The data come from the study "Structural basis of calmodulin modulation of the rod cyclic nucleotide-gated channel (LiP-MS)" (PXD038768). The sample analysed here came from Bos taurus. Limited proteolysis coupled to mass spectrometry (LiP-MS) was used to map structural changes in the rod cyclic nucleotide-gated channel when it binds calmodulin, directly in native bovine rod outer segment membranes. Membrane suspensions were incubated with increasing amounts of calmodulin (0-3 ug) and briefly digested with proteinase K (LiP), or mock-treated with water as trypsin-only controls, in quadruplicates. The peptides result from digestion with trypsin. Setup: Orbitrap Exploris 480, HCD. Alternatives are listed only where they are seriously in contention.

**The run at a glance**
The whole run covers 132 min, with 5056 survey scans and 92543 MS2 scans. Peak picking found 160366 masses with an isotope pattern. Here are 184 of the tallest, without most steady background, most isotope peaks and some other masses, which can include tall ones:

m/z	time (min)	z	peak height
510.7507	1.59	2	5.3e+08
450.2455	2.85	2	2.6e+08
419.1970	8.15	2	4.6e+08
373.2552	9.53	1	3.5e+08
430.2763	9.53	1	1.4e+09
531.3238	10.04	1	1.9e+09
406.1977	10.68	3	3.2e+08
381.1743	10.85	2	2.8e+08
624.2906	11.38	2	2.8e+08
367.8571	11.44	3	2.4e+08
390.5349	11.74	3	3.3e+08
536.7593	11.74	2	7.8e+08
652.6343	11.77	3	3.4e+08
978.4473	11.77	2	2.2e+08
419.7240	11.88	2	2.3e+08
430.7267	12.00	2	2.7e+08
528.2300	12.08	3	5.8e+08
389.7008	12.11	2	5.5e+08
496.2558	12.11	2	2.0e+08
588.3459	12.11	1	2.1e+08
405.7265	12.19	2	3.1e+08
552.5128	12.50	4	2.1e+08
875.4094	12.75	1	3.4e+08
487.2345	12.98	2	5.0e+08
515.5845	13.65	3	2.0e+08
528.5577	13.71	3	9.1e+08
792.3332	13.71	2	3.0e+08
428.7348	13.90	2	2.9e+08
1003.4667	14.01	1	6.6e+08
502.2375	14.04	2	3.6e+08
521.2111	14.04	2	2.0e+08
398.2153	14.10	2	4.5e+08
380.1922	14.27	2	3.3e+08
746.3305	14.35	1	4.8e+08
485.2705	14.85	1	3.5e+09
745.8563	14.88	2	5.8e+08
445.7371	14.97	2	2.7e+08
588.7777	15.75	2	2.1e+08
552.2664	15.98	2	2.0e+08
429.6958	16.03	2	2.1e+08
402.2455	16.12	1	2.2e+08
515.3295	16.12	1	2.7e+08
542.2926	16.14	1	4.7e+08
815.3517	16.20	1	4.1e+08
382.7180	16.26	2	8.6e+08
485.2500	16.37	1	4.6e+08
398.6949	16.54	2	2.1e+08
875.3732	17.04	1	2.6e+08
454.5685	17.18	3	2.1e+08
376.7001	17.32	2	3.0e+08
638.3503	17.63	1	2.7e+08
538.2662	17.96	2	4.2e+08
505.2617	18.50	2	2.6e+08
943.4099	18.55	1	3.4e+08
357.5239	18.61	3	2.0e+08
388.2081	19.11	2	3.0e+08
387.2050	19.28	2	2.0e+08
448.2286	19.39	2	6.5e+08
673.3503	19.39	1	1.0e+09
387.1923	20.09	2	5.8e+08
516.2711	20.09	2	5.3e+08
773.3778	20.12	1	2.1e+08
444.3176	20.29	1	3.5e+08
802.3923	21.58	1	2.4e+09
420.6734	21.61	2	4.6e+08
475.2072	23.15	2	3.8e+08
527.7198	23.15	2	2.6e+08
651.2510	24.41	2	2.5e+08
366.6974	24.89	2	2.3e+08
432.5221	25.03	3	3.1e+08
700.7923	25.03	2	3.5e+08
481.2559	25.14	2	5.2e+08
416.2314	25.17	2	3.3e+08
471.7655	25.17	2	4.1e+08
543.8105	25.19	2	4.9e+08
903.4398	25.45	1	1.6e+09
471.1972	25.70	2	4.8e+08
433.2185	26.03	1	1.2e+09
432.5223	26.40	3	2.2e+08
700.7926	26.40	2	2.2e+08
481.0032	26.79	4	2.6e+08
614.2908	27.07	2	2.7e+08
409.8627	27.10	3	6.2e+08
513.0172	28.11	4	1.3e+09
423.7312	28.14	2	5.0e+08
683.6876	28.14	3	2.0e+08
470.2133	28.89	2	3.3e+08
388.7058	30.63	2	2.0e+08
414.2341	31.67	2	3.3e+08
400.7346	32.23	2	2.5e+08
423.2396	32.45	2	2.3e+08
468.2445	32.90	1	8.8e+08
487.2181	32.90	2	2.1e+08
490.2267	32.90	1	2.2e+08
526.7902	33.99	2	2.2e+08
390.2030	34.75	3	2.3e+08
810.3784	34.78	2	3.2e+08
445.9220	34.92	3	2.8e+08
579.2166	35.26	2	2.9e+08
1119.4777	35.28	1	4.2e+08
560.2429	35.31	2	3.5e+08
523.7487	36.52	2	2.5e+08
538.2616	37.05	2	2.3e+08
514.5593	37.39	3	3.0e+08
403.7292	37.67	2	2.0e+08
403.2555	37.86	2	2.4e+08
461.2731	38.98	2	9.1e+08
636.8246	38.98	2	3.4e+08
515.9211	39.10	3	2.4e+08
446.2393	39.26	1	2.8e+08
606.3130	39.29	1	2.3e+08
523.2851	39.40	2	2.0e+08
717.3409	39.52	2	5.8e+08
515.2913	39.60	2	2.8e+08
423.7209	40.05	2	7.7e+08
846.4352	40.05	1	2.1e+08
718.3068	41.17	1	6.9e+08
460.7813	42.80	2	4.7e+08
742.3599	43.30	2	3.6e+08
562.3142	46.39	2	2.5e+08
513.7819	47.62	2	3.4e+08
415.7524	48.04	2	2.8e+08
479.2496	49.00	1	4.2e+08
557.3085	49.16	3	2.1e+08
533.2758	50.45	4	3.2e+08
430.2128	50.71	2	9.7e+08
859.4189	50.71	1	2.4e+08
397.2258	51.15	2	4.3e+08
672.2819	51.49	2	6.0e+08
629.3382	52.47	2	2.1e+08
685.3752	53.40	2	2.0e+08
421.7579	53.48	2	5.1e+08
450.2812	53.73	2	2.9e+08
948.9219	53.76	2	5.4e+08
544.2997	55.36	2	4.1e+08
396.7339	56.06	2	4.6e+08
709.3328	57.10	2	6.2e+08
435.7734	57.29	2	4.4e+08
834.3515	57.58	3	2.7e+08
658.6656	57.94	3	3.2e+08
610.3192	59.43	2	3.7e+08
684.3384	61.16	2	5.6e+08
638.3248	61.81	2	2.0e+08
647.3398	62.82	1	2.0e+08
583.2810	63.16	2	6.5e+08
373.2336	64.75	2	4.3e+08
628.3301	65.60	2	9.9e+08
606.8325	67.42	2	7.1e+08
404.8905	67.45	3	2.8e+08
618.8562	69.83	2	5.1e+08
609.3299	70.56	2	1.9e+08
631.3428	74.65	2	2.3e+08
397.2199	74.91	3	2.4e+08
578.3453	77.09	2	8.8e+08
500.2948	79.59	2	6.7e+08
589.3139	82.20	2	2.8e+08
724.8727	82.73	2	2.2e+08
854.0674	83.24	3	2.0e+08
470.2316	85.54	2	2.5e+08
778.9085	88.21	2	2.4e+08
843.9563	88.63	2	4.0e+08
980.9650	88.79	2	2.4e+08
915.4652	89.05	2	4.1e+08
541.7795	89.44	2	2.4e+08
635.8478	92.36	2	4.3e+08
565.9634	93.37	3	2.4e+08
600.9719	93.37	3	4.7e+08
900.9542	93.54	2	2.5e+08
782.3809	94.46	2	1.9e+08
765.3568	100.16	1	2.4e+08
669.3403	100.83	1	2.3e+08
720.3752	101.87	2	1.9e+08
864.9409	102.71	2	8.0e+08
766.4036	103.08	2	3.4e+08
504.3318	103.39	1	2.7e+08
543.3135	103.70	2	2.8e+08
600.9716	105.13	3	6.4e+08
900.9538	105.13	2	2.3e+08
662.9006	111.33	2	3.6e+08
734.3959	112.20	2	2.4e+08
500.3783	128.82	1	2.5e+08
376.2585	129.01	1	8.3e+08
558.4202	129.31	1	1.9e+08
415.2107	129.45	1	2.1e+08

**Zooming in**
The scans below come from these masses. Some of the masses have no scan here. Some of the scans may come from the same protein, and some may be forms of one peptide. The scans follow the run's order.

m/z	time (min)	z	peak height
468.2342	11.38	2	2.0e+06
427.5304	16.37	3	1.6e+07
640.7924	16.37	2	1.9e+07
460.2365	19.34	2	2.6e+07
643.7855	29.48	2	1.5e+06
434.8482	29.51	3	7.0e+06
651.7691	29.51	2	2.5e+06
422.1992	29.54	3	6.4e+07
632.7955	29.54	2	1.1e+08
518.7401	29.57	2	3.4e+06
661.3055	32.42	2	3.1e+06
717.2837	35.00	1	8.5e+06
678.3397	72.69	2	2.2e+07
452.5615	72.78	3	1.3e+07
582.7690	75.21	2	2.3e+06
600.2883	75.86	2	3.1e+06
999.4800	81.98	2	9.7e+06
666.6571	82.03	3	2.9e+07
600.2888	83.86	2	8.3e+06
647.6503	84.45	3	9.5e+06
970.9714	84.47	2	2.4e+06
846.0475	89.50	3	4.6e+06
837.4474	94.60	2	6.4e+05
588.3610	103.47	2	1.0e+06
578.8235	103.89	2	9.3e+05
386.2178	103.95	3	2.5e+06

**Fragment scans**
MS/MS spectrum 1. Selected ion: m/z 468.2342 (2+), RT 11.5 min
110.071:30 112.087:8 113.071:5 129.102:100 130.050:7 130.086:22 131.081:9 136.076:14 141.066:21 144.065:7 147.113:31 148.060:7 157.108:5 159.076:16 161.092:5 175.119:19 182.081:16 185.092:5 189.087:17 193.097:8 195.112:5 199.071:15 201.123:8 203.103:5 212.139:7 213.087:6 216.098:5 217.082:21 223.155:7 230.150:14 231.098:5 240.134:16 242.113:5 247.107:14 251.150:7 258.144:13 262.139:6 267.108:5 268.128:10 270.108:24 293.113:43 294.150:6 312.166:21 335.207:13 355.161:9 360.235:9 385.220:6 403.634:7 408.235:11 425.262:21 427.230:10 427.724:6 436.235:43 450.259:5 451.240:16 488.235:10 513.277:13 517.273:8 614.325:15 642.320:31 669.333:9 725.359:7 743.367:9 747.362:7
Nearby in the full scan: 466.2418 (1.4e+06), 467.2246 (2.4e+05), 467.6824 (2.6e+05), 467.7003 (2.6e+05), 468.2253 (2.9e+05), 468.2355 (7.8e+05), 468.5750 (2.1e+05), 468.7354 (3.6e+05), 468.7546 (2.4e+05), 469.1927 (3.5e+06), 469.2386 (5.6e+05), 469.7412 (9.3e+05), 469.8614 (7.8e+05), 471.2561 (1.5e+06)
Identified fragments:
ion	m/z
imm R-NH3	112.087
y1-H2O	129.102
y1-NH3	130.086
y1	147.113
y2-CH4SO	230.150
y2	294.150
b3	385.220
precursor-CH4SO²⁺	436.235
b4	513.277
a5	614.325
b5	642.320
b6-CH4SO	725.359
Hits:
- RDLQEM[+15.9949]K [tentative]
Protein: Solute carrier family 2, facilitated glucose transporter member 1 (SLC2A1, P27674), if the peptide is right

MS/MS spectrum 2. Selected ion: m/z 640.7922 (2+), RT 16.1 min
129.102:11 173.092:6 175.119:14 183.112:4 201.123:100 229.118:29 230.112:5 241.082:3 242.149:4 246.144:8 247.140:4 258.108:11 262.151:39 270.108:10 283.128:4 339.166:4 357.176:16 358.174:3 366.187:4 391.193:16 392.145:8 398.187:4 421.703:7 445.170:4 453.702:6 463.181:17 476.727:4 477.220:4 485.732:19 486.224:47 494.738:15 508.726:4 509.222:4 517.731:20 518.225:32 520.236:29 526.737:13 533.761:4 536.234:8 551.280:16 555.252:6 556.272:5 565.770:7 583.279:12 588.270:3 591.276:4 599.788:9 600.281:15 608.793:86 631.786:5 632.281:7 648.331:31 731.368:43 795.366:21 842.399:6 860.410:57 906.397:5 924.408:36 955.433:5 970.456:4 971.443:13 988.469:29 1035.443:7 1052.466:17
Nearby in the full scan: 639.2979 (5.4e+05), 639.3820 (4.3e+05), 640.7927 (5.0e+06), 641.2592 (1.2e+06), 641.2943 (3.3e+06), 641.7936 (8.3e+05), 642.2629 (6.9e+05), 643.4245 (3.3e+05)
Identified fragments:
ion	m/z
y1	175.119
a2	201.123
b2	229.118
internal QE-CO	230.112
internal LQ	242.149
internal QE	258.108
y2	262.151
b3-H2O	339.166
b3	357.176
y6-CH4SO²⁺	366.187
y3	391.193
y6²⁺	398.187
y7-H2O²⁺	453.702
b4	486.224
y8-CH4SO²⁺	494.738
y8-H2O²⁺	517.731
y8-NH3²⁺	518.225
y4	520.236
y8²⁺	526.737
y9-CH4SO²⁺	551.280
y9²⁺	583.279
precursor-CH4SO²⁺	608.793
precursor-H2O²⁺	631.786
precursor-NH3²⁺	632.281
y5	648.331
y6-CH4SO	731.368
y6	795.366
y7-CH4SO	860.410
y7-H2O	906.397
y7	924.408
b8-CH4SO	955.433
y8-CH4SO	988.469
y8-NH3	1035.443
y8	1052.466
Hits:
- DLQEM[+15.9949]KEESR [confident]
Protein: Solute carrier family 2, facilitated glucose transporter member 1 (SLC2A1, P27674)

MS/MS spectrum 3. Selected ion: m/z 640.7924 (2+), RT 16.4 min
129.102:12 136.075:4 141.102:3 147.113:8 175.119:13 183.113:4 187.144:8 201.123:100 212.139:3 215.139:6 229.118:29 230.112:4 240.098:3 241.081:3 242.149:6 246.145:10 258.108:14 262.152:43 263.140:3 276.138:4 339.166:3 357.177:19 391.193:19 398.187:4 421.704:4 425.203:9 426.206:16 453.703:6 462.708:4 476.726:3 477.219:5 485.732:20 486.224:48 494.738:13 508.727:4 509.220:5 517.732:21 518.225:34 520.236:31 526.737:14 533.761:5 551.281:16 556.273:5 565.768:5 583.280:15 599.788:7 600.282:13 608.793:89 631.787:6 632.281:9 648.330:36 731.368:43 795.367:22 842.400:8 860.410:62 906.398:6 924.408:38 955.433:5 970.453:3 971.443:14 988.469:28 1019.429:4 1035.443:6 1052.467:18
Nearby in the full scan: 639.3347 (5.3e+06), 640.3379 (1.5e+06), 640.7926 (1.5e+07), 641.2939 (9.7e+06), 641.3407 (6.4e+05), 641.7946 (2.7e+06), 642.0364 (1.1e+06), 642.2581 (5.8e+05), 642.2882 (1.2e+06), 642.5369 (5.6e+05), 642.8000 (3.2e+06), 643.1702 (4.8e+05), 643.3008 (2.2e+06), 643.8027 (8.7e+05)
Same precursor as scan 2 and at about the same time. Shared peaks include scan 2's y4, y5, y6, y6²⁺, y7, y8, y8²⁺ and y9²⁺.
Identified fragments:
ion	m/z
y1	175.119
a2	201.123
b2	229.118
internal QE-CO	230.112
internal QE-H2O	240.098
internal LQ	242.149
internal QE	258.108
y2	262.152
internal M[+15.9949]K	276.138
b3-H2O	339.166
b3	357.177
y3	391.193
y6²⁺	398.187
y7-H2O²⁺	453.703
y7²⁺	462.708
b4	486.224
y8-CH4SO²⁺	494.738
y8-H2O²⁺	517.732
y8-NH3²⁺	518.225
y4	520.236
y8²⁺	526.737
y9-CH4SO²⁺	551.281
y9²⁺	583.280
precursor-CH4SO²⁺	608.793
precursor-H2O²⁺	631.787
precursor-NH3²⁺	632.281
y5	648.330
y6-CH4SO	731.368
y6	795.367
y7-CH4SO	860.410
y7-H2O	906.398
y7	924.408
b8-CH4SO	955.433
y8-CH4SO	988.469
b8	1019.429
y8-NH3	1035.443
y8	1052.467
Hits:
- DLQEM[+15.9949]KEESR [confident]
Protein: Solute carrier family 2, facilitated glucose transporter member 1 (SLC2A1, P27674)

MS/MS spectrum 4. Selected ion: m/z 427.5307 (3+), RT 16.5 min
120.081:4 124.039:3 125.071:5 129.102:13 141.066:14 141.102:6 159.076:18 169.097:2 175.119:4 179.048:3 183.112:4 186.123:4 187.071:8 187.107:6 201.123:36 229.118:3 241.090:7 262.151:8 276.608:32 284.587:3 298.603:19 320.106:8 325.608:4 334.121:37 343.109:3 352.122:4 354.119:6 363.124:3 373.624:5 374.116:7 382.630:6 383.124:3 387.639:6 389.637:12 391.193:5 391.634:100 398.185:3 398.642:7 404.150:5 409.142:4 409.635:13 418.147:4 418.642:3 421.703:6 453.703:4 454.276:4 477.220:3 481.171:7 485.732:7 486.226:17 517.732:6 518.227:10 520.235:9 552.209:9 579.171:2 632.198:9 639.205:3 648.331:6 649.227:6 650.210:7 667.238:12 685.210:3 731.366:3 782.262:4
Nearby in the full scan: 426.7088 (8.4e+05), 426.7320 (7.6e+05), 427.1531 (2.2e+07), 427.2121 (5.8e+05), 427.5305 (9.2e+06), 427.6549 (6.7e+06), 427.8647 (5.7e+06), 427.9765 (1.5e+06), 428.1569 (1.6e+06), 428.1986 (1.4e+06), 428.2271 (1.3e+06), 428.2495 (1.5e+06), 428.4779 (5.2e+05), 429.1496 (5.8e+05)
The same neutral mass as scan 3, in a different charge state and at about the same time. The peaks in common include scan 3's b2, y1, y2, y3, y4, y5 and y6²⁺.
Identified fragments:
ion	m/z
y1	175.119
a2	201.123
b2	229.118
y2	262.151
y3	391.193
y6²⁺	398.185
y7-H2O²⁺	453.703
y8-H2O²⁺	517.732
y8-NH3²⁺	518.227
y4	520.235
y5	648.331
y6-CH4SO	731.366
Hits:
- DLQEM[+15.9949]KEESR [confident]
Protein: Solute carrier family 2, facilitated glucose transporter member 1 (SLC2A1, P27674)

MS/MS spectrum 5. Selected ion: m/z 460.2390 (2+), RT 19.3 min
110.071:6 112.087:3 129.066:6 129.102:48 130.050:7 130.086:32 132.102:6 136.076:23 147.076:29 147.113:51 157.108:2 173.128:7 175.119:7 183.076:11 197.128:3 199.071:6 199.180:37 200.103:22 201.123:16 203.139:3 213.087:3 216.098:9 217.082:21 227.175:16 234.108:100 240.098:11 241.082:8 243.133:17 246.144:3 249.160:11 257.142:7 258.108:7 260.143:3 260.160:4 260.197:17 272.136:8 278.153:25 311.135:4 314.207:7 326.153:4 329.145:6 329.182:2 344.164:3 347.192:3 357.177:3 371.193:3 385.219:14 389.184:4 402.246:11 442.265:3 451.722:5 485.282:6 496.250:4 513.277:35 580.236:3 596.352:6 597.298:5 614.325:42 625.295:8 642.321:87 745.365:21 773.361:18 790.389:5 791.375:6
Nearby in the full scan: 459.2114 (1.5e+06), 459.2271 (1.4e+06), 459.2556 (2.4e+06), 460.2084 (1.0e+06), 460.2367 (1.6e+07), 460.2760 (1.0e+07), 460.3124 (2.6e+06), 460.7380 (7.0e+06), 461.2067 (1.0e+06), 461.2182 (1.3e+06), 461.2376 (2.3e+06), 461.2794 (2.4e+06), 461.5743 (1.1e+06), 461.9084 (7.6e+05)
Identified fragments:
ion	m/z
imm R-NH3	112.087
y1-H2O	129.102
y1-NH3	130.086
y1	147.113
b4²⁺	257.142
y2-H2O	260.143
b2	272.136
y2	278.153
internal DLQ	357.177
internal LQE	371.193
b3	385.219
y3-H2O	389.184
precursor-NH3²⁺	451.722
a4	485.282
b4-NH3	496.250
b4	513.277
a5	614.325
b5-NH3	625.295
b5	642.321
a6	745.365
b6	773.361
Hits:
- RDLQEMK [confident]
Protein: Solute carrier family 2, facilitated glucose transporter member 1 (SLC2A1, P27674)

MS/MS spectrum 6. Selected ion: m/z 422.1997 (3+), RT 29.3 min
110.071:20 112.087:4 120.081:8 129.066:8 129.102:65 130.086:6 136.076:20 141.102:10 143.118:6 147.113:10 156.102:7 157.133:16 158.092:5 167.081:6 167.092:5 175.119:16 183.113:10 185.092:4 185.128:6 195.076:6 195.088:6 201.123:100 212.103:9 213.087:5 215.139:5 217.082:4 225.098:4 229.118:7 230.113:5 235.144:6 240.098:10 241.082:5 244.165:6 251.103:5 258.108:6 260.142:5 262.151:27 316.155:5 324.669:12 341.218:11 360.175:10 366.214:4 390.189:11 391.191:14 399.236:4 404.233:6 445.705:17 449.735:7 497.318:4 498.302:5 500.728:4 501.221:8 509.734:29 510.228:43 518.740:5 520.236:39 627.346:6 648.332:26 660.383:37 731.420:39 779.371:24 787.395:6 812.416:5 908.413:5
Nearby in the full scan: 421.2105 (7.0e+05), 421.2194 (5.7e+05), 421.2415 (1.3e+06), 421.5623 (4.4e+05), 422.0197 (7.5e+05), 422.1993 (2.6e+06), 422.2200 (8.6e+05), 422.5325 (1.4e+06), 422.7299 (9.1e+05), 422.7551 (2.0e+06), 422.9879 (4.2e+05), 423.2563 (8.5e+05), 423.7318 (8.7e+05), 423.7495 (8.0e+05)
Against scan 2, this peptide measures about 15.99 Da lighter. The peaks in common include that scan's b2, y1, y2, y3, y4 and y5. Shifted by that mass, divided by the ion's charge: that scan's y6 to 779.371, y6²⁺ to 390.189, y7 to 908.413, y8²⁺ to 518.740.
Identified fragments:
ion	m/z
imm R-NH3	112.087
y1-NH3	158.092
y1	175.119
a2	201.123
internal ES	217.082
b2	229.118
internal QE-CO	230.113
internal QE-H2O	240.098
internal QE	258.108
internal MK	260.142
y2	262.151
y5-NH3²⁺	316.155
y5²⁺	324.669
y6²⁺	390.189
y3	391.191
y7-H2O²⁺	445.705
y8-H2O²⁺	509.734
y8-NH3²⁺	510.228
y8²⁺	518.740
y4	520.236
y5	648.332
y6	779.371
y7	908.413
Hits:
- DLQEMKEESR [confident]
Protein: Solute carrier family 2, facilitated glucose transporter member 1 (SLC2A1, P27674)

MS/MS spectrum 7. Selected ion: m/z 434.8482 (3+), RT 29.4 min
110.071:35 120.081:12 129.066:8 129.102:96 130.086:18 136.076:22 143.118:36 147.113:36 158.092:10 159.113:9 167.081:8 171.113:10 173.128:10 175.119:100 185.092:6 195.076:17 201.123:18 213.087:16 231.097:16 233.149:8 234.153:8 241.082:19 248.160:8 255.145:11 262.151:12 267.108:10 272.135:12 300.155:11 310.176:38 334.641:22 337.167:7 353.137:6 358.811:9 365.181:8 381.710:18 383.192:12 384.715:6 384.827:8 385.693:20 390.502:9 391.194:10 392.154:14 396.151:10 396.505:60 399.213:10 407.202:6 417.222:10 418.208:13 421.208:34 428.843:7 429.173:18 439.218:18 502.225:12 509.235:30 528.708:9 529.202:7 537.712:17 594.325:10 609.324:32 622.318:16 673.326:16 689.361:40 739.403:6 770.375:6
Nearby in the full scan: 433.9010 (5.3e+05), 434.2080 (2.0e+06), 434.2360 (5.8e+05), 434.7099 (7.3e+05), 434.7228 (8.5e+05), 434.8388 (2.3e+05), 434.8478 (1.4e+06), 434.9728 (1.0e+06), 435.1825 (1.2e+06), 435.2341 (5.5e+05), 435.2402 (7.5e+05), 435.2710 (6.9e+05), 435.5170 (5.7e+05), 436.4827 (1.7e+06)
Compared with scan 6, this peptide measures about 37.95 Da heavier. The peaks in common include scan 6's y1, y2 and y3. Moved by the same mass, divided by the ion's charge: that scan's y8²⁺ to 537.712.
Identified fragments:
ion	m/z
y1-NH3	158.092
y1	175.119
a2	201.123
y2	262.151
y8³⁺	358.811
y3	391.194
b6²⁺	392.154
y9³⁺	396.505
precursor-H2O³⁺	428.843
precursor-NH3³⁺	429.173
y4-H2O	502.225
y8-H2O²⁺	528.708
y8-NH3²⁺	529.202
y8²⁺	537.712
Hits:
- DLQEMKEESR and a calcium ion in place of two protons (+37.947 Da), position not fixed by the fragments [fairly confident]
Protein: Solute carrier family 2, facilitated glucose transporter member 1 (SLC2A1, P27674)

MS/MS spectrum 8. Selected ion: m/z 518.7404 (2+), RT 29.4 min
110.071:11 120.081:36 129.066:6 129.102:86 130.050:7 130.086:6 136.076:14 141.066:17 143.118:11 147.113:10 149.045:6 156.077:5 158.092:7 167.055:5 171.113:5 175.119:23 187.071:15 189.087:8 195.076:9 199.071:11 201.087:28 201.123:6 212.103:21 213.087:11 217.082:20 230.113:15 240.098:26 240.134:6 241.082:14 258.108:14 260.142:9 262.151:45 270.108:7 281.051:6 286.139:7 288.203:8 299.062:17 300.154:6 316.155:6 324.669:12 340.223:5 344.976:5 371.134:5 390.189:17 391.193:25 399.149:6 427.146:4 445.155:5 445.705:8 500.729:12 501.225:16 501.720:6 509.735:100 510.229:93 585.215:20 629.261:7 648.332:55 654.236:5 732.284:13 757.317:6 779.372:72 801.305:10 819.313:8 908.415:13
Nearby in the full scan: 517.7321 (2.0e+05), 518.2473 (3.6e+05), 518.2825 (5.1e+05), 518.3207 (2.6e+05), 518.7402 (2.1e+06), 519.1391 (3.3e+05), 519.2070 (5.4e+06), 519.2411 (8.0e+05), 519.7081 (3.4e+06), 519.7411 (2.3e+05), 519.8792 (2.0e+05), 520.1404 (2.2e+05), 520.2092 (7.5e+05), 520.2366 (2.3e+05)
Against scan 6, this peptide measures about 228.11 Da lighter. The two peak together, so the shorter may have broken off the longer in the ion source. The peaks in common include that scan's y1, y2, y3, y5, y5²⁺, y6, y6²⁺ and y7.
Identified fragments:
ion	m/z
y1-NH3	158.092
y1	175.119
internal ES-CO	189.087
internal ES-H2O	199.071
internal ES	217.082
a2	230.113
b2-H2O	240.098
b2-NH3	241.082
b2	258.108
internal MK	260.142
y2	262.151
y5-NH3²⁺	316.155
y5²⁺	324.669
b3-H2O	371.134
y6²⁺	390.189
y3	391.193
y7-H2O²⁺	445.705
precursor-H2O²⁺	509.735
precursor-NH3²⁺	510.229
b5-NH3	629.261
y5	648.332
b6-H2O	757.317
y6	779.372
y7	908.415
Hits:
- QEMKEESR [confident]
Protein: Solute carrier family 2, facilitated glucose transporter member 1 (SLC2A1, P27674)

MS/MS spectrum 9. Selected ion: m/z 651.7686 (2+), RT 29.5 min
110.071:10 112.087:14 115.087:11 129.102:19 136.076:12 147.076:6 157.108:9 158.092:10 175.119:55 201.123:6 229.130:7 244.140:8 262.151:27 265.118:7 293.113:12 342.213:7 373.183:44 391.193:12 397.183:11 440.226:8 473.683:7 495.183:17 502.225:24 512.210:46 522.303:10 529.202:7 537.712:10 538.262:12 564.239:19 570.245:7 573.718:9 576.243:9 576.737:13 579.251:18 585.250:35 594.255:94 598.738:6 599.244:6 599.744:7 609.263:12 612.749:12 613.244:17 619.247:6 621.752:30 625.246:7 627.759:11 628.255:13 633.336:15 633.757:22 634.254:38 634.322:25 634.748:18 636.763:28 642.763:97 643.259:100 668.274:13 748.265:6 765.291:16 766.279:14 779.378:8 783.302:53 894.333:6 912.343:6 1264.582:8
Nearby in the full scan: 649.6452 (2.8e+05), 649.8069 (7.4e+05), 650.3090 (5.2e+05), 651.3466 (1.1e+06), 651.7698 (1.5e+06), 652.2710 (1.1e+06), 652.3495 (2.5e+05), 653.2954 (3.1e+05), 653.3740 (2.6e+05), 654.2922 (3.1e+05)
Identified fragments: -
Hits: no confident match

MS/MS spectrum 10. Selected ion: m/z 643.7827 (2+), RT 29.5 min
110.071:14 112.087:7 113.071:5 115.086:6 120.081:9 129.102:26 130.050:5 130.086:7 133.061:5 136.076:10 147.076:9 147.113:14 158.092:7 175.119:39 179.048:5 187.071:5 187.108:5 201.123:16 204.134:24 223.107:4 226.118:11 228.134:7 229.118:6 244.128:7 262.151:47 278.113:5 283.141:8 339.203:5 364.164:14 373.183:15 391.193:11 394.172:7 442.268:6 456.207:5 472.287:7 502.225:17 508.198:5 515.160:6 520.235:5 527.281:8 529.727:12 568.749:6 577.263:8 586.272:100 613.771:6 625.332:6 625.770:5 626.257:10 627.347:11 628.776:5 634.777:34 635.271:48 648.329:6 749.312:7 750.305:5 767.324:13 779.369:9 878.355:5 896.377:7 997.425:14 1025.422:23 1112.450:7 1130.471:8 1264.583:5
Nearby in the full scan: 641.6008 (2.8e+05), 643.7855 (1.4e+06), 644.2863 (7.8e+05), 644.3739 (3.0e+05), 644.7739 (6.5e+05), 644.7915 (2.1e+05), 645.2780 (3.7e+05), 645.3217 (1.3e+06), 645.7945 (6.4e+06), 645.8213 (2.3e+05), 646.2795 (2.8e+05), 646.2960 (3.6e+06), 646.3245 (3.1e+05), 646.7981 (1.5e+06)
Compared with scan 6, this peptide measures about 21.97 Da heavier. Shared peaks include that scan's b2, y1, y2, y3, y4, y5 and y6. Shifted by that mass, divided by the ion's charge: scan 6's y8²⁺ to 529.727.
Identified fragments:
ion	m/z
imm R-NH3	112.087
y1-NH3	158.092
y1	175.119
a2	201.123
b2	229.118
y2	262.151
y3-H2O	373.183
y3	391.193
y4-H2O	502.225
b4	508.198
y4	520.235
y8²⁺	529.727
y9-H2O²⁺	577.263
y9²⁺	586.272
precursor-H2O²⁺	634.777
precursor-NH3²⁺	635.271
y5	648.329
b6-NH3	750.305
y6	779.369
b7	896.377
a8	997.425
b8	1025.422
b9	1112.450
Hits:
- DLQEMKEESR with a sodium ion in place of a proton (+21.982 Da); the site is not settled [fairly confident]
Protein: Solute carrier family 2, facilitated glucose transporter member 1 (SLC2A1, P27674)

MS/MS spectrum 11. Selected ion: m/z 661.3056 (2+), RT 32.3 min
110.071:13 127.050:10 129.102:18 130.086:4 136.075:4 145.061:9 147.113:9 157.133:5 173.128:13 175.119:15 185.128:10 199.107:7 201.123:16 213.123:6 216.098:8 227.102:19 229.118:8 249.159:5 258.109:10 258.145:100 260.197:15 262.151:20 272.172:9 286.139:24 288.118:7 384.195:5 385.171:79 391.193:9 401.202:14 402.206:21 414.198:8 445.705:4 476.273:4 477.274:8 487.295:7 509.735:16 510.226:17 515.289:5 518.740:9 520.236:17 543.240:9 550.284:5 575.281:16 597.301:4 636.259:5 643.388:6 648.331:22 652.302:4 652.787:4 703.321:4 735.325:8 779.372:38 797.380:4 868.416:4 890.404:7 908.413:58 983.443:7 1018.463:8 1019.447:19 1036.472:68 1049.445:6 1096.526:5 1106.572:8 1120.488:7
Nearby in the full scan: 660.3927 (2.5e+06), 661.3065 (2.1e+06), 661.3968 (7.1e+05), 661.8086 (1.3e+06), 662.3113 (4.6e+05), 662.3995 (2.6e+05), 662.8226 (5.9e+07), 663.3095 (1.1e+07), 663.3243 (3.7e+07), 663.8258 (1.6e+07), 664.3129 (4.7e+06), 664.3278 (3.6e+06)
Relative to scan 6, the neutral mass is about 57.02 Da heavier. Recurring here: that scan's y1, y2, y3, y4, y5, y6, y7 and y8²⁺. Moved by the same mass: that scan's b2 to 286.139.
Identified fragments:
ion	m/z
a1	145.061
y1	175.119
internal QE	258.109
a2	258.145
y2	262.151
b2	286.139
y3	391.193
b3	414.198
y7-H2O²⁺	445.705
y8-H2O²⁺	509.735
y8-NH3²⁺	510.226
y8²⁺	518.740
y4	520.236
b4	543.240
y9²⁺	575.281
y5	648.331
precursor-H2O²⁺	652.302
precursor-NH3²⁺	652.787
y6	779.372
y7-H2O	890.404
y7	908.413
y8-H2O	1018.463
y8-NH3	1019.447
y8	1036.472
Hits:
- [+57.0215]-DLQEMKEESR [leaning]
- D[+57.0215]LQEMKEESR [doubtful]
Protein: Solute carrier family 2, facilitated glucose transporter member 1 (SLC2A1, P27674)

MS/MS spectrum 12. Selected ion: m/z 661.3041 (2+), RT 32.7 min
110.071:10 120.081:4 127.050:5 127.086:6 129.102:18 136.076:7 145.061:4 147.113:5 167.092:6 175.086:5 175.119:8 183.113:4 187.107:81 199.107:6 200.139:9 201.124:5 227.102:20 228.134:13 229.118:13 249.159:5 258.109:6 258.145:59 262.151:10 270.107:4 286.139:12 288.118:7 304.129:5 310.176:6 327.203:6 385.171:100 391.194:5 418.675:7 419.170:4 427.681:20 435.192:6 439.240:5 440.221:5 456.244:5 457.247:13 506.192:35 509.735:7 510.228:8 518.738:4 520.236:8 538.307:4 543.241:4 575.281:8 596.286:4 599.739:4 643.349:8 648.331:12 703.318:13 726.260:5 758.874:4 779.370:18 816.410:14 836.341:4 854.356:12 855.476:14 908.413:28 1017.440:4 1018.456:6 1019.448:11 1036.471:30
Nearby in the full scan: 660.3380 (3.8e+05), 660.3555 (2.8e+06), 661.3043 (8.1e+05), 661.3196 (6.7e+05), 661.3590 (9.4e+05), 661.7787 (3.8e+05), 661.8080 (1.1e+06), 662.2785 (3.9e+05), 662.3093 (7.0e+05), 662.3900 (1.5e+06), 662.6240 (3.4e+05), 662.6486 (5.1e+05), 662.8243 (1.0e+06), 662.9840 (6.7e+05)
Compared with scan 6, the neutral mass is about 57.02 Da heavier. The peaks in common include scan 6's y1, y2, y3, y4, y5, y6, y7 and y8²⁺. Shifted by that mass: scan 6's b2 to 286.139.
Identified fragments:
ion	m/z
a1	145.061
y1	175.119
a2	258.145
y2	262.151
b2	286.139
y3	391.194
y8-H2O²⁺	509.735
y8-NH3²⁺	510.228
y8²⁺	518.738
y4	520.236
b4	543.241
y9²⁺	575.281
y5	648.331
y6	779.370
y7	908.413
y8-H2O	1018.456
y8-NH3	1019.448
y8	1036.471
Hits:
- D[+57.0215]LQEMKEESR [tentative]
- [+57.0215]-DLQEMKEESR [doubtful]
Protein: Solute carrier family 2, facilitated glucose transporter member 1 (SLC2A1, P27674)

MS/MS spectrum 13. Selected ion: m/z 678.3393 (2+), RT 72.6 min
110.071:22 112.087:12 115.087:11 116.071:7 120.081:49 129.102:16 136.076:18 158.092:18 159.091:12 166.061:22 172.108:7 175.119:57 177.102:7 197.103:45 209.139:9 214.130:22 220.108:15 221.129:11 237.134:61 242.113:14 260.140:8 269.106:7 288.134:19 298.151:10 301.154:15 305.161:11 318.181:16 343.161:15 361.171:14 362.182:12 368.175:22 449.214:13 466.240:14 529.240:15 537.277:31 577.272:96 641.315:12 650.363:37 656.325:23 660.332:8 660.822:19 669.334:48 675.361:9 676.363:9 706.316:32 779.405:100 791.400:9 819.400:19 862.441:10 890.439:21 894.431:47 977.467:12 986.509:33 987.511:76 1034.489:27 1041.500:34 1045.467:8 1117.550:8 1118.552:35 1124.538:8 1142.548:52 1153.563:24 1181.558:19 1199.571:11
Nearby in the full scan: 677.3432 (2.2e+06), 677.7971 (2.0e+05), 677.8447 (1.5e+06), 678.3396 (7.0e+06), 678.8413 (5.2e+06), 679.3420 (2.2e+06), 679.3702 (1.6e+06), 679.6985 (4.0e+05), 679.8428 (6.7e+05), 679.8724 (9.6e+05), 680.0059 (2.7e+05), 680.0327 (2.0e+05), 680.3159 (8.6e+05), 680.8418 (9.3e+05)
Identified fragments:
ion	m/z
imm R-NH3	112.087
imm F	120.081
y1-NH3	158.092
y1	175.119
b2-NH3	197.103
b2	214.130
b3-NH3	298.151
y2-NH3	305.161
y3-NH3	362.182
y4-NH3	449.214
y4	466.240
y5	537.277
b5	577.272
y11-NH3²⁺	641.315
y6	650.363
precursor-H2O²⁺	669.334
b6	706.316
y7	779.405
a7	791.400
b7	819.400
a8	862.441
b8	890.439
y8	894.431
b9	977.467
b10	1034.489
y9	1041.500
y10-H2O	1124.538
y10	1142.548
a11	1153.563
b11	1181.558
Hits:
- GRTFDEIASGFR [confident]
Protein: Solute carrier family 2, facilitated glucose transporter member 1 (SLC2A1, P27674)
Likely also present: VHMPVDC[+57.0215]INIR [z=2] - b2 237.134, b3 368.175, y5 675.361, y8 986.509, y9 1117.550

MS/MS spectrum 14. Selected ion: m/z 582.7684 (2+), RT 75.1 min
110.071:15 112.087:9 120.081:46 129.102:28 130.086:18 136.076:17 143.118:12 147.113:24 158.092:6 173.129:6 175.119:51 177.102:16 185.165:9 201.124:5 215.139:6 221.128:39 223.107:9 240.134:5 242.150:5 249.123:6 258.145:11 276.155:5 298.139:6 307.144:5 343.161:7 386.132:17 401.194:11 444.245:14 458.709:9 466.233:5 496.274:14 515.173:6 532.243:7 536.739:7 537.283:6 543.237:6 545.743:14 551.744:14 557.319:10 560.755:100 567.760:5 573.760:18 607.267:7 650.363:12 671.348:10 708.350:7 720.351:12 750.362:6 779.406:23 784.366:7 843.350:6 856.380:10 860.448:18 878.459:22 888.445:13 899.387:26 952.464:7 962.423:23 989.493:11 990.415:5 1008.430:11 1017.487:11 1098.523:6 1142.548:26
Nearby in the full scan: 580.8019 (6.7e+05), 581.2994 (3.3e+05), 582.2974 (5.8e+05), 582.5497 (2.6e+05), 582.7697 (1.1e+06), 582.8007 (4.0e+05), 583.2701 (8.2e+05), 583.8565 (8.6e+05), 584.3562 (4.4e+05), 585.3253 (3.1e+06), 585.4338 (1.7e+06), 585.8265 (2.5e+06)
Compared with scan 13, this peptide measures about 191.14 Da lighter. Recurring here: that scan's y1, y5, y6 and y7. Shifted by that mass: scan 13's b5 to 386.132 (b3 here), b6 to 515.173 (b4 here), b10 to 843.350 (b8 here), b11 to 990.415 (b9 here).
Identified fragments:
ion	m/z
imm R-NH3	112.087
imm F	120.081
y1-NH3	158.092
y1	175.119
a2	221.128
b2	249.123
b3	386.132
y8²⁺	458.709
b4	515.173
y9²⁺	532.243
y5	537.283
precursor-H2O²⁺	573.760
y6	650.363
y7	779.406
b8	843.350
y8-NH3	899.387
a9	962.423
b9	990.415
Hits:
- TFDEIASGFR + a sodium ion in place of a proton (+21.982 Da) (site open) [fairly confident]
Protein: Solute carrier family 2, facilitated glucose transporter member 1 (SLC2A1, P27674)

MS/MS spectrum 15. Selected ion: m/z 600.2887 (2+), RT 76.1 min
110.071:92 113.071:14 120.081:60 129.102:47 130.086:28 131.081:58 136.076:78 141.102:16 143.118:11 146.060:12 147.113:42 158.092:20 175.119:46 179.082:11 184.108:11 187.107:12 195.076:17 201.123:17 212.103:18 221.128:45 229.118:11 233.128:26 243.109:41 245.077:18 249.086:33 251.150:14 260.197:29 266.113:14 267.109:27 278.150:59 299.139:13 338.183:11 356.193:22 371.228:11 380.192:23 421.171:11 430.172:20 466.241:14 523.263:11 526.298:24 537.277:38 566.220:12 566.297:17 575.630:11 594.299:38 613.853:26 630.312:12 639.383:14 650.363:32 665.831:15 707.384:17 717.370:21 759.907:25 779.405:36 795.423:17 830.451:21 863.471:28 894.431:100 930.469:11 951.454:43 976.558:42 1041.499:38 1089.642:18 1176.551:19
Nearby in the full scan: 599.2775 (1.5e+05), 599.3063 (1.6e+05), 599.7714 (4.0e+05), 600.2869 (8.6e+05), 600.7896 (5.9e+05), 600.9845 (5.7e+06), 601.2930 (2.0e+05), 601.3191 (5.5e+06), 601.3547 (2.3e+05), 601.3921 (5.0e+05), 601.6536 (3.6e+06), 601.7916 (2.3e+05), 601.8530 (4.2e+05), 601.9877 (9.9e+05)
Against scan 14, this peptide measures about 35.04 Da heavier. Recurring here: scan 14's y1, y5, y6 and y7. Moved by the same mass: that scan's b3 to 421.171.
Identified fragments:
ion	m/z
imm F	120.081
a1	131.081
y1-NH3	158.092
y1	175.119
a2	278.150
b3	421.171
y4	466.241
y5	537.277
y6	650.363
y7	779.405
y8	894.431
y9	1041.499
Hits:
- [+57.0215]-TFDEIASGFR [fairly confident]
Protein: Solute carrier family 2, facilitated glucose transporter member 1 (SLC2A1, P27674)

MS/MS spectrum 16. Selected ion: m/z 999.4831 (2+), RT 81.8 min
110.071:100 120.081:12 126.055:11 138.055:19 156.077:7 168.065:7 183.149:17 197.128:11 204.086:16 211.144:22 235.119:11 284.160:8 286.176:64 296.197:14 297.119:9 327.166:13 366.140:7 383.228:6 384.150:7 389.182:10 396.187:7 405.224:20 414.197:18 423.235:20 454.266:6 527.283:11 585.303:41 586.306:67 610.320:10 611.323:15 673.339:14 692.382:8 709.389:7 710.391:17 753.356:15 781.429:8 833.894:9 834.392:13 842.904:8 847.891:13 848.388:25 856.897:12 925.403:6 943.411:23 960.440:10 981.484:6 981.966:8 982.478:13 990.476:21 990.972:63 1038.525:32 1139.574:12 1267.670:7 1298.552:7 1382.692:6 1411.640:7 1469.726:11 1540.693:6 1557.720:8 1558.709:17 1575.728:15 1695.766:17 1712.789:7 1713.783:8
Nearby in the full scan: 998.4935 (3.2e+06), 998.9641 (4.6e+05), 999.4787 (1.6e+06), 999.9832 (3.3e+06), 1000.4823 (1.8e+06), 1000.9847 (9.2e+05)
Identified fragments:
ion	m/z
imm H	110.071
imm F	120.081
internal PL-CO	183.149
internal PL	211.144
internal HP	235.119
y3	286.176
b4-NH3	297.119
b5-NH3	384.150
y4-H2O	405.224
y4	423.235
internal PEELFH	753.356
y15-NH3²⁺	834.392
b16-H2O²⁺	847.891
b16-NH3²⁺	848.388
b16²⁺	856.897
b10-NH3	943.411
b10	960.440
precursor-H2O²⁺	990.476
precursor-NH3²⁺	990.972
y9	1038.525
y10	1139.574
y11	1267.670
b13-NH3	1298.552
y12	1382.692
b14-NH3	1411.640
y13	1469.726
b15-H2O	1557.720
b15-NH3	1558.709
b15	1575.728
b16-NH3	1695.766
b16	1712.789
b16 M+1	1713.783
Hits:
- QGGASQSDKTPEELFHPLG [fairly confident]
Protein: Solute carrier family 2, facilitated glucose transporter member 1 (SLC2A1, P27674)

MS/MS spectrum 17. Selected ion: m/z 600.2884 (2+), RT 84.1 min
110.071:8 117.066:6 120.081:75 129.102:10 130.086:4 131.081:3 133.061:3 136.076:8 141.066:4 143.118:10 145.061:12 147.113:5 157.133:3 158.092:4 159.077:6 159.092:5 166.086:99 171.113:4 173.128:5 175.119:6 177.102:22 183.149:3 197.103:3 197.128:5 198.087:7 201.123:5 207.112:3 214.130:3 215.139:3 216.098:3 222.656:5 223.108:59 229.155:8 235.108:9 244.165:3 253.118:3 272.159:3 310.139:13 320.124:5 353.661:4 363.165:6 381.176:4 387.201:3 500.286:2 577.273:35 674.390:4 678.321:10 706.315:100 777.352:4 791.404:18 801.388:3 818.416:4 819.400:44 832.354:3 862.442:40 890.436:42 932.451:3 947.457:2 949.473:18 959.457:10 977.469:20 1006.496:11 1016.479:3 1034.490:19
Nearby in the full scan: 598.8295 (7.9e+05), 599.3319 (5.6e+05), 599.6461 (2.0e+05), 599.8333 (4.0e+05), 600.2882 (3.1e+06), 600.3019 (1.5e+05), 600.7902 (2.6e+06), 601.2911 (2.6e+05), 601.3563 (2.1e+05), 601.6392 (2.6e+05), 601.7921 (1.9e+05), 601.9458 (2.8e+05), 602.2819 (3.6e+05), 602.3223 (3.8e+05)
Against scan 13, the neutral mass is about 156.10 Da lighter. Shared peaks include that scan's b2, b5, b6, b7, b8, b9 and b10. Shifted by that mass: that scan's y4 to 310.139 (y3 here), y5 to 381.176 (y4 here).
Identified fragments:
ion	m/z
internal SG-CO	117.066
imm F	120.081
internal AS-CO	131.081
internal AS-H2O	141.066
internal SG	145.061
internal AS	159.077
y1	166.086
b2-NH3	197.103
internal ASG-H2O	198.087
b2	214.130
internal ASG	216.098
y2	223.108
internal IAS	272.159
y3	310.139
b6²⁺	353.661
y4-H2O	363.165
y4	381.176
b5	577.273
a6	678.321
b6	706.315
a7	791.404
b7-H2O	801.388
b7	819.400
a8	862.442
b8	890.436
a9	949.473
b9-H2O	959.457
b9	977.469
a10	1006.496
b10-H2O	1016.479
b10	1034.490
Hits:
- GRTFDEIASGF [confident]
Protein: Solute carrier family 2, facilitated glucose transporter member 1 (SLC2A1, P27674)

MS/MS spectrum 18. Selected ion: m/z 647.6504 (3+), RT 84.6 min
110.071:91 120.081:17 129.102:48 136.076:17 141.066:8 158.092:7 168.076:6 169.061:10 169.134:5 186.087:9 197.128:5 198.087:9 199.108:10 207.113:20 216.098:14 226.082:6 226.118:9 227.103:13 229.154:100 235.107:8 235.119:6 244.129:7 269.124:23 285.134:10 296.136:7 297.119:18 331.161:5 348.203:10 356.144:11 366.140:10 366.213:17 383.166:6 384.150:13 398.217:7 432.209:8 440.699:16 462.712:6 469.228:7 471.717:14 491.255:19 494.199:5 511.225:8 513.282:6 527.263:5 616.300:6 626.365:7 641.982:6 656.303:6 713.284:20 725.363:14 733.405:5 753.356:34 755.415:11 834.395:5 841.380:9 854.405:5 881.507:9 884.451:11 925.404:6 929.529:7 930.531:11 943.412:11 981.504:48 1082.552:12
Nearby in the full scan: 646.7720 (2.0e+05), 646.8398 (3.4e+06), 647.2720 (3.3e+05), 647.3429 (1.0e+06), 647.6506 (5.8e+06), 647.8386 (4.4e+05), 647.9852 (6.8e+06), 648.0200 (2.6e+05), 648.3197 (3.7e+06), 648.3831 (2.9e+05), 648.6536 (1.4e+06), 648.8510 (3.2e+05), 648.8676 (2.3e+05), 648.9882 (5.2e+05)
Relative to scan 16, the neutral mass is about 57.02 Da lighter. Moved by the same mass: scan 16's y3 to 229.154 (y2 here), y4 to 366.213 (y3 here), y9 to 981.504 (y8 here), y10 to 1082.552 (y9 here).
Identified fragments:
ion	m/z
imm H	110.071
imm F	120.081
a2	158.092
b2-H2O	168.076
b2-NH3	169.061
b2	186.087
internal SQ-H2O	198.087
internal TP	199.108
internal SQ	216.098
b3-NH3	226.082
internal PE	227.103
y2	229.154
internal HP	235.119
internal DK	244.129
internal FH	285.134
b4-H2O	296.136
b4-NH3	297.119
internal SDK	331.161
y3-H2O	348.203
internal PEE	356.144
y3	366.213
b5-H2O	383.166
b5-NH3	384.150
internal LFH	398.217
internal SDKT	432.209
internal PEEL	469.228
b10-H2O²⁺	471.717
y8²⁺	491.255
b6-H2O	511.225
y4	513.282
internal ELFH	527.263
internal PEELF	616.300
y5	626.365
b8-H2O	713.284
internal PEELFH	753.356
y6	755.415
b9-H2O	841.380
y7	884.451
b10-NH3	943.412
y8	981.504
y9	1082.552
Hits:
- QGGASQSDKTPEELFHPL [confident]
Protein: Solute carrier family 2, facilitated glucose transporter member 1 (SLC2A1, P27674)

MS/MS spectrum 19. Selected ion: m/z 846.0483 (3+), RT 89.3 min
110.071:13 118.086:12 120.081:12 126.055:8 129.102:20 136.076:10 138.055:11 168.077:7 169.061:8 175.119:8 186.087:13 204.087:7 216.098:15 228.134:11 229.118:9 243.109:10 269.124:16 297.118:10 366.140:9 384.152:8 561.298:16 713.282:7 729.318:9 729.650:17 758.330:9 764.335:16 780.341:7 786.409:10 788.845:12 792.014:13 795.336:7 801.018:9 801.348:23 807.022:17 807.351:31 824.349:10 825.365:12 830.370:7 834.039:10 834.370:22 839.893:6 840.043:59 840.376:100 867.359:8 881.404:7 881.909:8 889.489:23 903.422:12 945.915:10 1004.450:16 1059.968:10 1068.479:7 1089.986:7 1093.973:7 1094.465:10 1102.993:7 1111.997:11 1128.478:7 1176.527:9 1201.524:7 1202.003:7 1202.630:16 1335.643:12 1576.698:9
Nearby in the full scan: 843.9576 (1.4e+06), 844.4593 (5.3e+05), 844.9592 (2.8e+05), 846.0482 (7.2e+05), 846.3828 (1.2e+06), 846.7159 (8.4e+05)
Identified fragments:
ion	m/z
imm H	110.071
y1	118.086
imm F	120.081
b2-H2O	168.077
b2-NH3	169.061
b2	186.087
internal SQ	216.098
y2-H2O	228.134
y2-NH3	229.118
b3	243.109
b4-NH3	297.118
b5-NH3	384.152
b8-H2O	713.282
y14-NH3²⁺	780.341
y14²⁺	788.845
y8	824.349
y15-H2O²⁺	830.370
precursor-H2O³⁺	840.043
precursor-NH3³⁺	840.376
y16²⁺	903.422
y18²⁺	1004.450
y19-NH3²⁺	1059.968
y19²⁺	1068.479
b21-NH3²⁺	1093.973
b21-NH3²⁺ M+1	1094.465
y20-H2O²⁺	1102.993
y20²⁺	1111.997
b23-NH3²⁺	1201.524
y14	1576.698
Hits:
- QGGASQSDKTPEELFHPLGADSQV + a potassium ion in place of a proton (+37.956 Da) (site open) [tentative]
Protein: Solute carrier family 2, facilitated glucose transporter member 1 (SLC2A1, P27674), if the peptide is right

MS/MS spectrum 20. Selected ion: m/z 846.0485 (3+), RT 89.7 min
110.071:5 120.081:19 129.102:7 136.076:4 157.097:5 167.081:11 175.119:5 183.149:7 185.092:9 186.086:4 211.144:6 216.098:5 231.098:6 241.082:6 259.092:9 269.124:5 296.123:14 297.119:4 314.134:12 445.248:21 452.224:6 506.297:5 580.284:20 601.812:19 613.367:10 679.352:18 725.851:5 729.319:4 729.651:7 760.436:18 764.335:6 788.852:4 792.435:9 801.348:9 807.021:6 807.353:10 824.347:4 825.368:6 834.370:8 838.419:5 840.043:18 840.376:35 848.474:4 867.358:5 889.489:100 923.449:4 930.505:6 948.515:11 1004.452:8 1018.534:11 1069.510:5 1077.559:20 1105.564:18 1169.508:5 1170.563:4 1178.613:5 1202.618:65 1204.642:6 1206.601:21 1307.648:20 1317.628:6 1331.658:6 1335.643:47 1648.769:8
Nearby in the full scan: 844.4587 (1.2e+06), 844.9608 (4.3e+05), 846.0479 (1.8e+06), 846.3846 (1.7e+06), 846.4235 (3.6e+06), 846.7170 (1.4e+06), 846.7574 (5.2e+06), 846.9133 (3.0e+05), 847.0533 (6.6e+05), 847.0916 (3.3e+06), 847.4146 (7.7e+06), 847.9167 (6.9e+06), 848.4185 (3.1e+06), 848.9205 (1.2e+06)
Identified fragments:
ion	m/z
imm H	110.071
imm F	120.081
b2	186.086
b4-NH3	297.119
y14²⁺	788.852
b15²⁺	807.353
precursor-H2O³⁺	840.043
precursor-NH3³⁺	840.376
b16-NH3²⁺	867.358
y9	923.449
y18²⁺	1004.452
Hits:
- QGGASQSDKTPEELFHPLGADSQV with a calcium ion in place of two protons (+37.947 Da) (unlocalised) [tentative]
Protein: Solute carrier family 2, facilitated glucose transporter member 1 (SLC2A1, P27674), if the peptide is right

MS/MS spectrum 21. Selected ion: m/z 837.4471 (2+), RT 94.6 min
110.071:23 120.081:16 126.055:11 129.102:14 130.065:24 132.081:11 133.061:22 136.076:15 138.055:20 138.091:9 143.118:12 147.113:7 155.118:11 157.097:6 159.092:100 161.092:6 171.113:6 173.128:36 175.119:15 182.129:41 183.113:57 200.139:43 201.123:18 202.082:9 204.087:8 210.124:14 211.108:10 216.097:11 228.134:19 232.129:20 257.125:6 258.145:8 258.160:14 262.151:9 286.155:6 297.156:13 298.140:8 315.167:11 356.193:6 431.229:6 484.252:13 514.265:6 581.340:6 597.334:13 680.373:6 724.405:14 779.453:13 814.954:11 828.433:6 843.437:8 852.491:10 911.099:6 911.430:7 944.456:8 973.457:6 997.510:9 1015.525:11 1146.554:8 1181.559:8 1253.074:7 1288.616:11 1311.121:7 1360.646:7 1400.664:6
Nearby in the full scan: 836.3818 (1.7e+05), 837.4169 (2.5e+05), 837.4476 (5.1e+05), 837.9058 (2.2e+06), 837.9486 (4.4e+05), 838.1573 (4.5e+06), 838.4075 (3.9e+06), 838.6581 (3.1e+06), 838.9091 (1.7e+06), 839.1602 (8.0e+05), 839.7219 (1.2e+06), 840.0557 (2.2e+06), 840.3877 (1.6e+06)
Identified fragments:
ion	m/z
y1	133.061
imm Y	136.076
a3	200.139
internal GSG	202.082
b3-H2O	210.124
b3	228.134
y2	232.129
internal IGS	258.145
internal IGSG	315.167
b4	356.193
internal PVYA	431.229
b5	484.252
b7	680.373
precursor-H2O²⁺	828.433
b8	843.437
b10-H2O	997.510
b10	1015.525
Hits:
- AGVQQPVYATIGSGIVN [confident]
Protein: Solute carrier family 2, facilitated glucose transporter member 1 (SLC2A1, P27674)

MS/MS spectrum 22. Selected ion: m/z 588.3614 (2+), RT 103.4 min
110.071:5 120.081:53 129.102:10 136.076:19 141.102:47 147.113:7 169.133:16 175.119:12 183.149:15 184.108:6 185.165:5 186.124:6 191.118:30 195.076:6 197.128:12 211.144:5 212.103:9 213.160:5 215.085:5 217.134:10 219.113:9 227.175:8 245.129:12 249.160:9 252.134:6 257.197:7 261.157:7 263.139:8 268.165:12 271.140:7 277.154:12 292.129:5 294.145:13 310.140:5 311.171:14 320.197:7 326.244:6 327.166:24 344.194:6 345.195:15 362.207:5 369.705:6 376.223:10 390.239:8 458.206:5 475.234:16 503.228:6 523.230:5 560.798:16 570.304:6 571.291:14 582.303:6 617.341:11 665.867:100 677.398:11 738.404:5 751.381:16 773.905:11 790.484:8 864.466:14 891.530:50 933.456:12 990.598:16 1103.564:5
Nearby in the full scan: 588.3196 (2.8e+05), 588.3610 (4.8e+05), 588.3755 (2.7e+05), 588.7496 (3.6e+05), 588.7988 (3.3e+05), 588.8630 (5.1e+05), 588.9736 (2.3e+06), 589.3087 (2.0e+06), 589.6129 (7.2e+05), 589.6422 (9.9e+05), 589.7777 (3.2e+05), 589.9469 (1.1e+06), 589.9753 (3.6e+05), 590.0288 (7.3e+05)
Identified fragments:
ion	m/z
imm F	120.081
y1	175.119
a2	257.197
b2-NH3	268.165
y5	677.398
y6	790.484
y7	891.530
y8	990.598
Hits:
- K[+57.0215]VTILELFR [tentative]
- [+57.0215]-KVTILELFR [tentative]
Protein: Solute carrier family 2, facilitated glucose transporter member 1 (SLC2A1, P27674)

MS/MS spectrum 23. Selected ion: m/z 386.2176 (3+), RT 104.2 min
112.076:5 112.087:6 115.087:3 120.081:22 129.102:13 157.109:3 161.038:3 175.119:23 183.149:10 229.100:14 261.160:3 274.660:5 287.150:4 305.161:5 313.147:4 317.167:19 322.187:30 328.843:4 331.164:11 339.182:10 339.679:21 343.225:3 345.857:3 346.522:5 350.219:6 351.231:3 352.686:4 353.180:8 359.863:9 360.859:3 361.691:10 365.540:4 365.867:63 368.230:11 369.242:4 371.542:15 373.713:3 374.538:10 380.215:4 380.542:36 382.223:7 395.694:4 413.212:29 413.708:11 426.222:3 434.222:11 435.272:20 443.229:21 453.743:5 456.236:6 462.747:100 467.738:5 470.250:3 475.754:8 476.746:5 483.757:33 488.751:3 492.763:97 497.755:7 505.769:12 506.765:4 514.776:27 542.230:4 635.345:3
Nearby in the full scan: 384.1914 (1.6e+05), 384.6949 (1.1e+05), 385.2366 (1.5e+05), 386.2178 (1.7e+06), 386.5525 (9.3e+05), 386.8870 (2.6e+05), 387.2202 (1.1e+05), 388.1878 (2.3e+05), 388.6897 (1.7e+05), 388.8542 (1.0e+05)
Identified fragments:
ion	m/z
imm R-NH3	112.087
imm F	120.081
y1-H2O	157.109
y1	175.119
y2-NH3	305.161
y2	322.187
b6-H2O²⁺	352.686
b6-NH3²⁺	353.180
b6²⁺	361.691
precursor-H2O³⁺	380.215
precursor-NH3³⁺	380.542
y3	435.272
y7-H2O²⁺	456.236
y8-H2O²⁺	505.769
y8²⁺	514.776
Hits:
- KVTILELFR with a calcium ion in place of two protons (+37.947 Da) (unlocalised) [fairly confident]
Protein: Solute carrier family 2, facilitated glucose transporter member 1 (SLC2A1, P27674)

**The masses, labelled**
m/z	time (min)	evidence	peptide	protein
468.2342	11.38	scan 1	RDLQEM[+15.9949]K (uncertain)	SLC2A1, if the peptide is right
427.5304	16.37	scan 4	DLQEM[+15.9949]KEESR	SLC2A1
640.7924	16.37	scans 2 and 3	DLQEM[+15.9949]KEESR	SLC2A1
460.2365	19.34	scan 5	RDLQEMK	SLC2A1
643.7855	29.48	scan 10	DLQEMKEESR and a sodium ion in place of a proton (+21.982 Da), position not fixed by the fragments	SLC2A1
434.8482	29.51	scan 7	DLQEMKEESR plus a calcium ion in place of two protons (+37.947 Da), site not determined	SLC2A1
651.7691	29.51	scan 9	unknown	-
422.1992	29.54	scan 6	DLQEMKEESR	SLC2A1
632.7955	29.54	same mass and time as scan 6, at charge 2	DLQEMKEESR	SLC2A1
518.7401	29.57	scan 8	QEMKEESR	SLC2A1
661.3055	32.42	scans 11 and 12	[+57.0215]-DLQEMKEESR (site uncertain)	SLC2A1
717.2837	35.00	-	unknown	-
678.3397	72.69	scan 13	GRTFDEIASGFR	SLC2A1
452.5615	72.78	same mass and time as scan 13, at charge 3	GRTFDEIASGFR	SLC2A1
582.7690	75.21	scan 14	TFDEIASGFR plus a sodium ion in place of a proton (+21.982 Da), site not determined	SLC2A1
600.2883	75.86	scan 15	[+57.0215]-TFDEIASGFR	SLC2A1
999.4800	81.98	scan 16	QGGASQSDKTPEELFHPLG	SLC2A1
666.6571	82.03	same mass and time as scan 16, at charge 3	QGGASQSDKTPEELFHPLG	SLC2A1
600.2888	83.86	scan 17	GRTFDEIASGF	SLC2A1
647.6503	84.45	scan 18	QGGASQSDKTPEELFHPL	SLC2A1
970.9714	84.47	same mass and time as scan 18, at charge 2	QGGASQSDKTPEELFHPL	SLC2A1
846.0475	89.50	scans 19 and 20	QGGASQSDKTPEELFHPLGADSQV, carrying a potassium ion in place of a proton (+37.956 Da) at an undetermined site (only a guess)	SLC2A1, if the peptide is right
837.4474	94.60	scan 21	AGVQQPVYATIGSGIVN	SLC2A1
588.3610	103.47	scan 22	K[+57.0215]VTILELFR (site uncertain)	SLC2A1
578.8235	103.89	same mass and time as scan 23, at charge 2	KVTILELFR and a calcium ion in place of two protons (+37.947 Da), position not fixed by the fragments	SLC2A1
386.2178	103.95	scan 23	KVTILELFR with a calcium ion in place of two protons (+37.947 Da) (unlocalised)	SLC2A1

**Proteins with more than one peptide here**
- Scans 2, 3, 4, 5, 6, 7, 8, 10, 11, 12, 13, 14, 15, 16, 17, 18, 21, 22 and 23: 10 peptides of Solute carrier family 2, facilitated glucose transporter member 1 (SLC2A1, P27674). These scans cover residues 239-249, 256-264, 301-317 and 457-487 of its 492 residues. Scans 1, 19 and 20 may belong here too.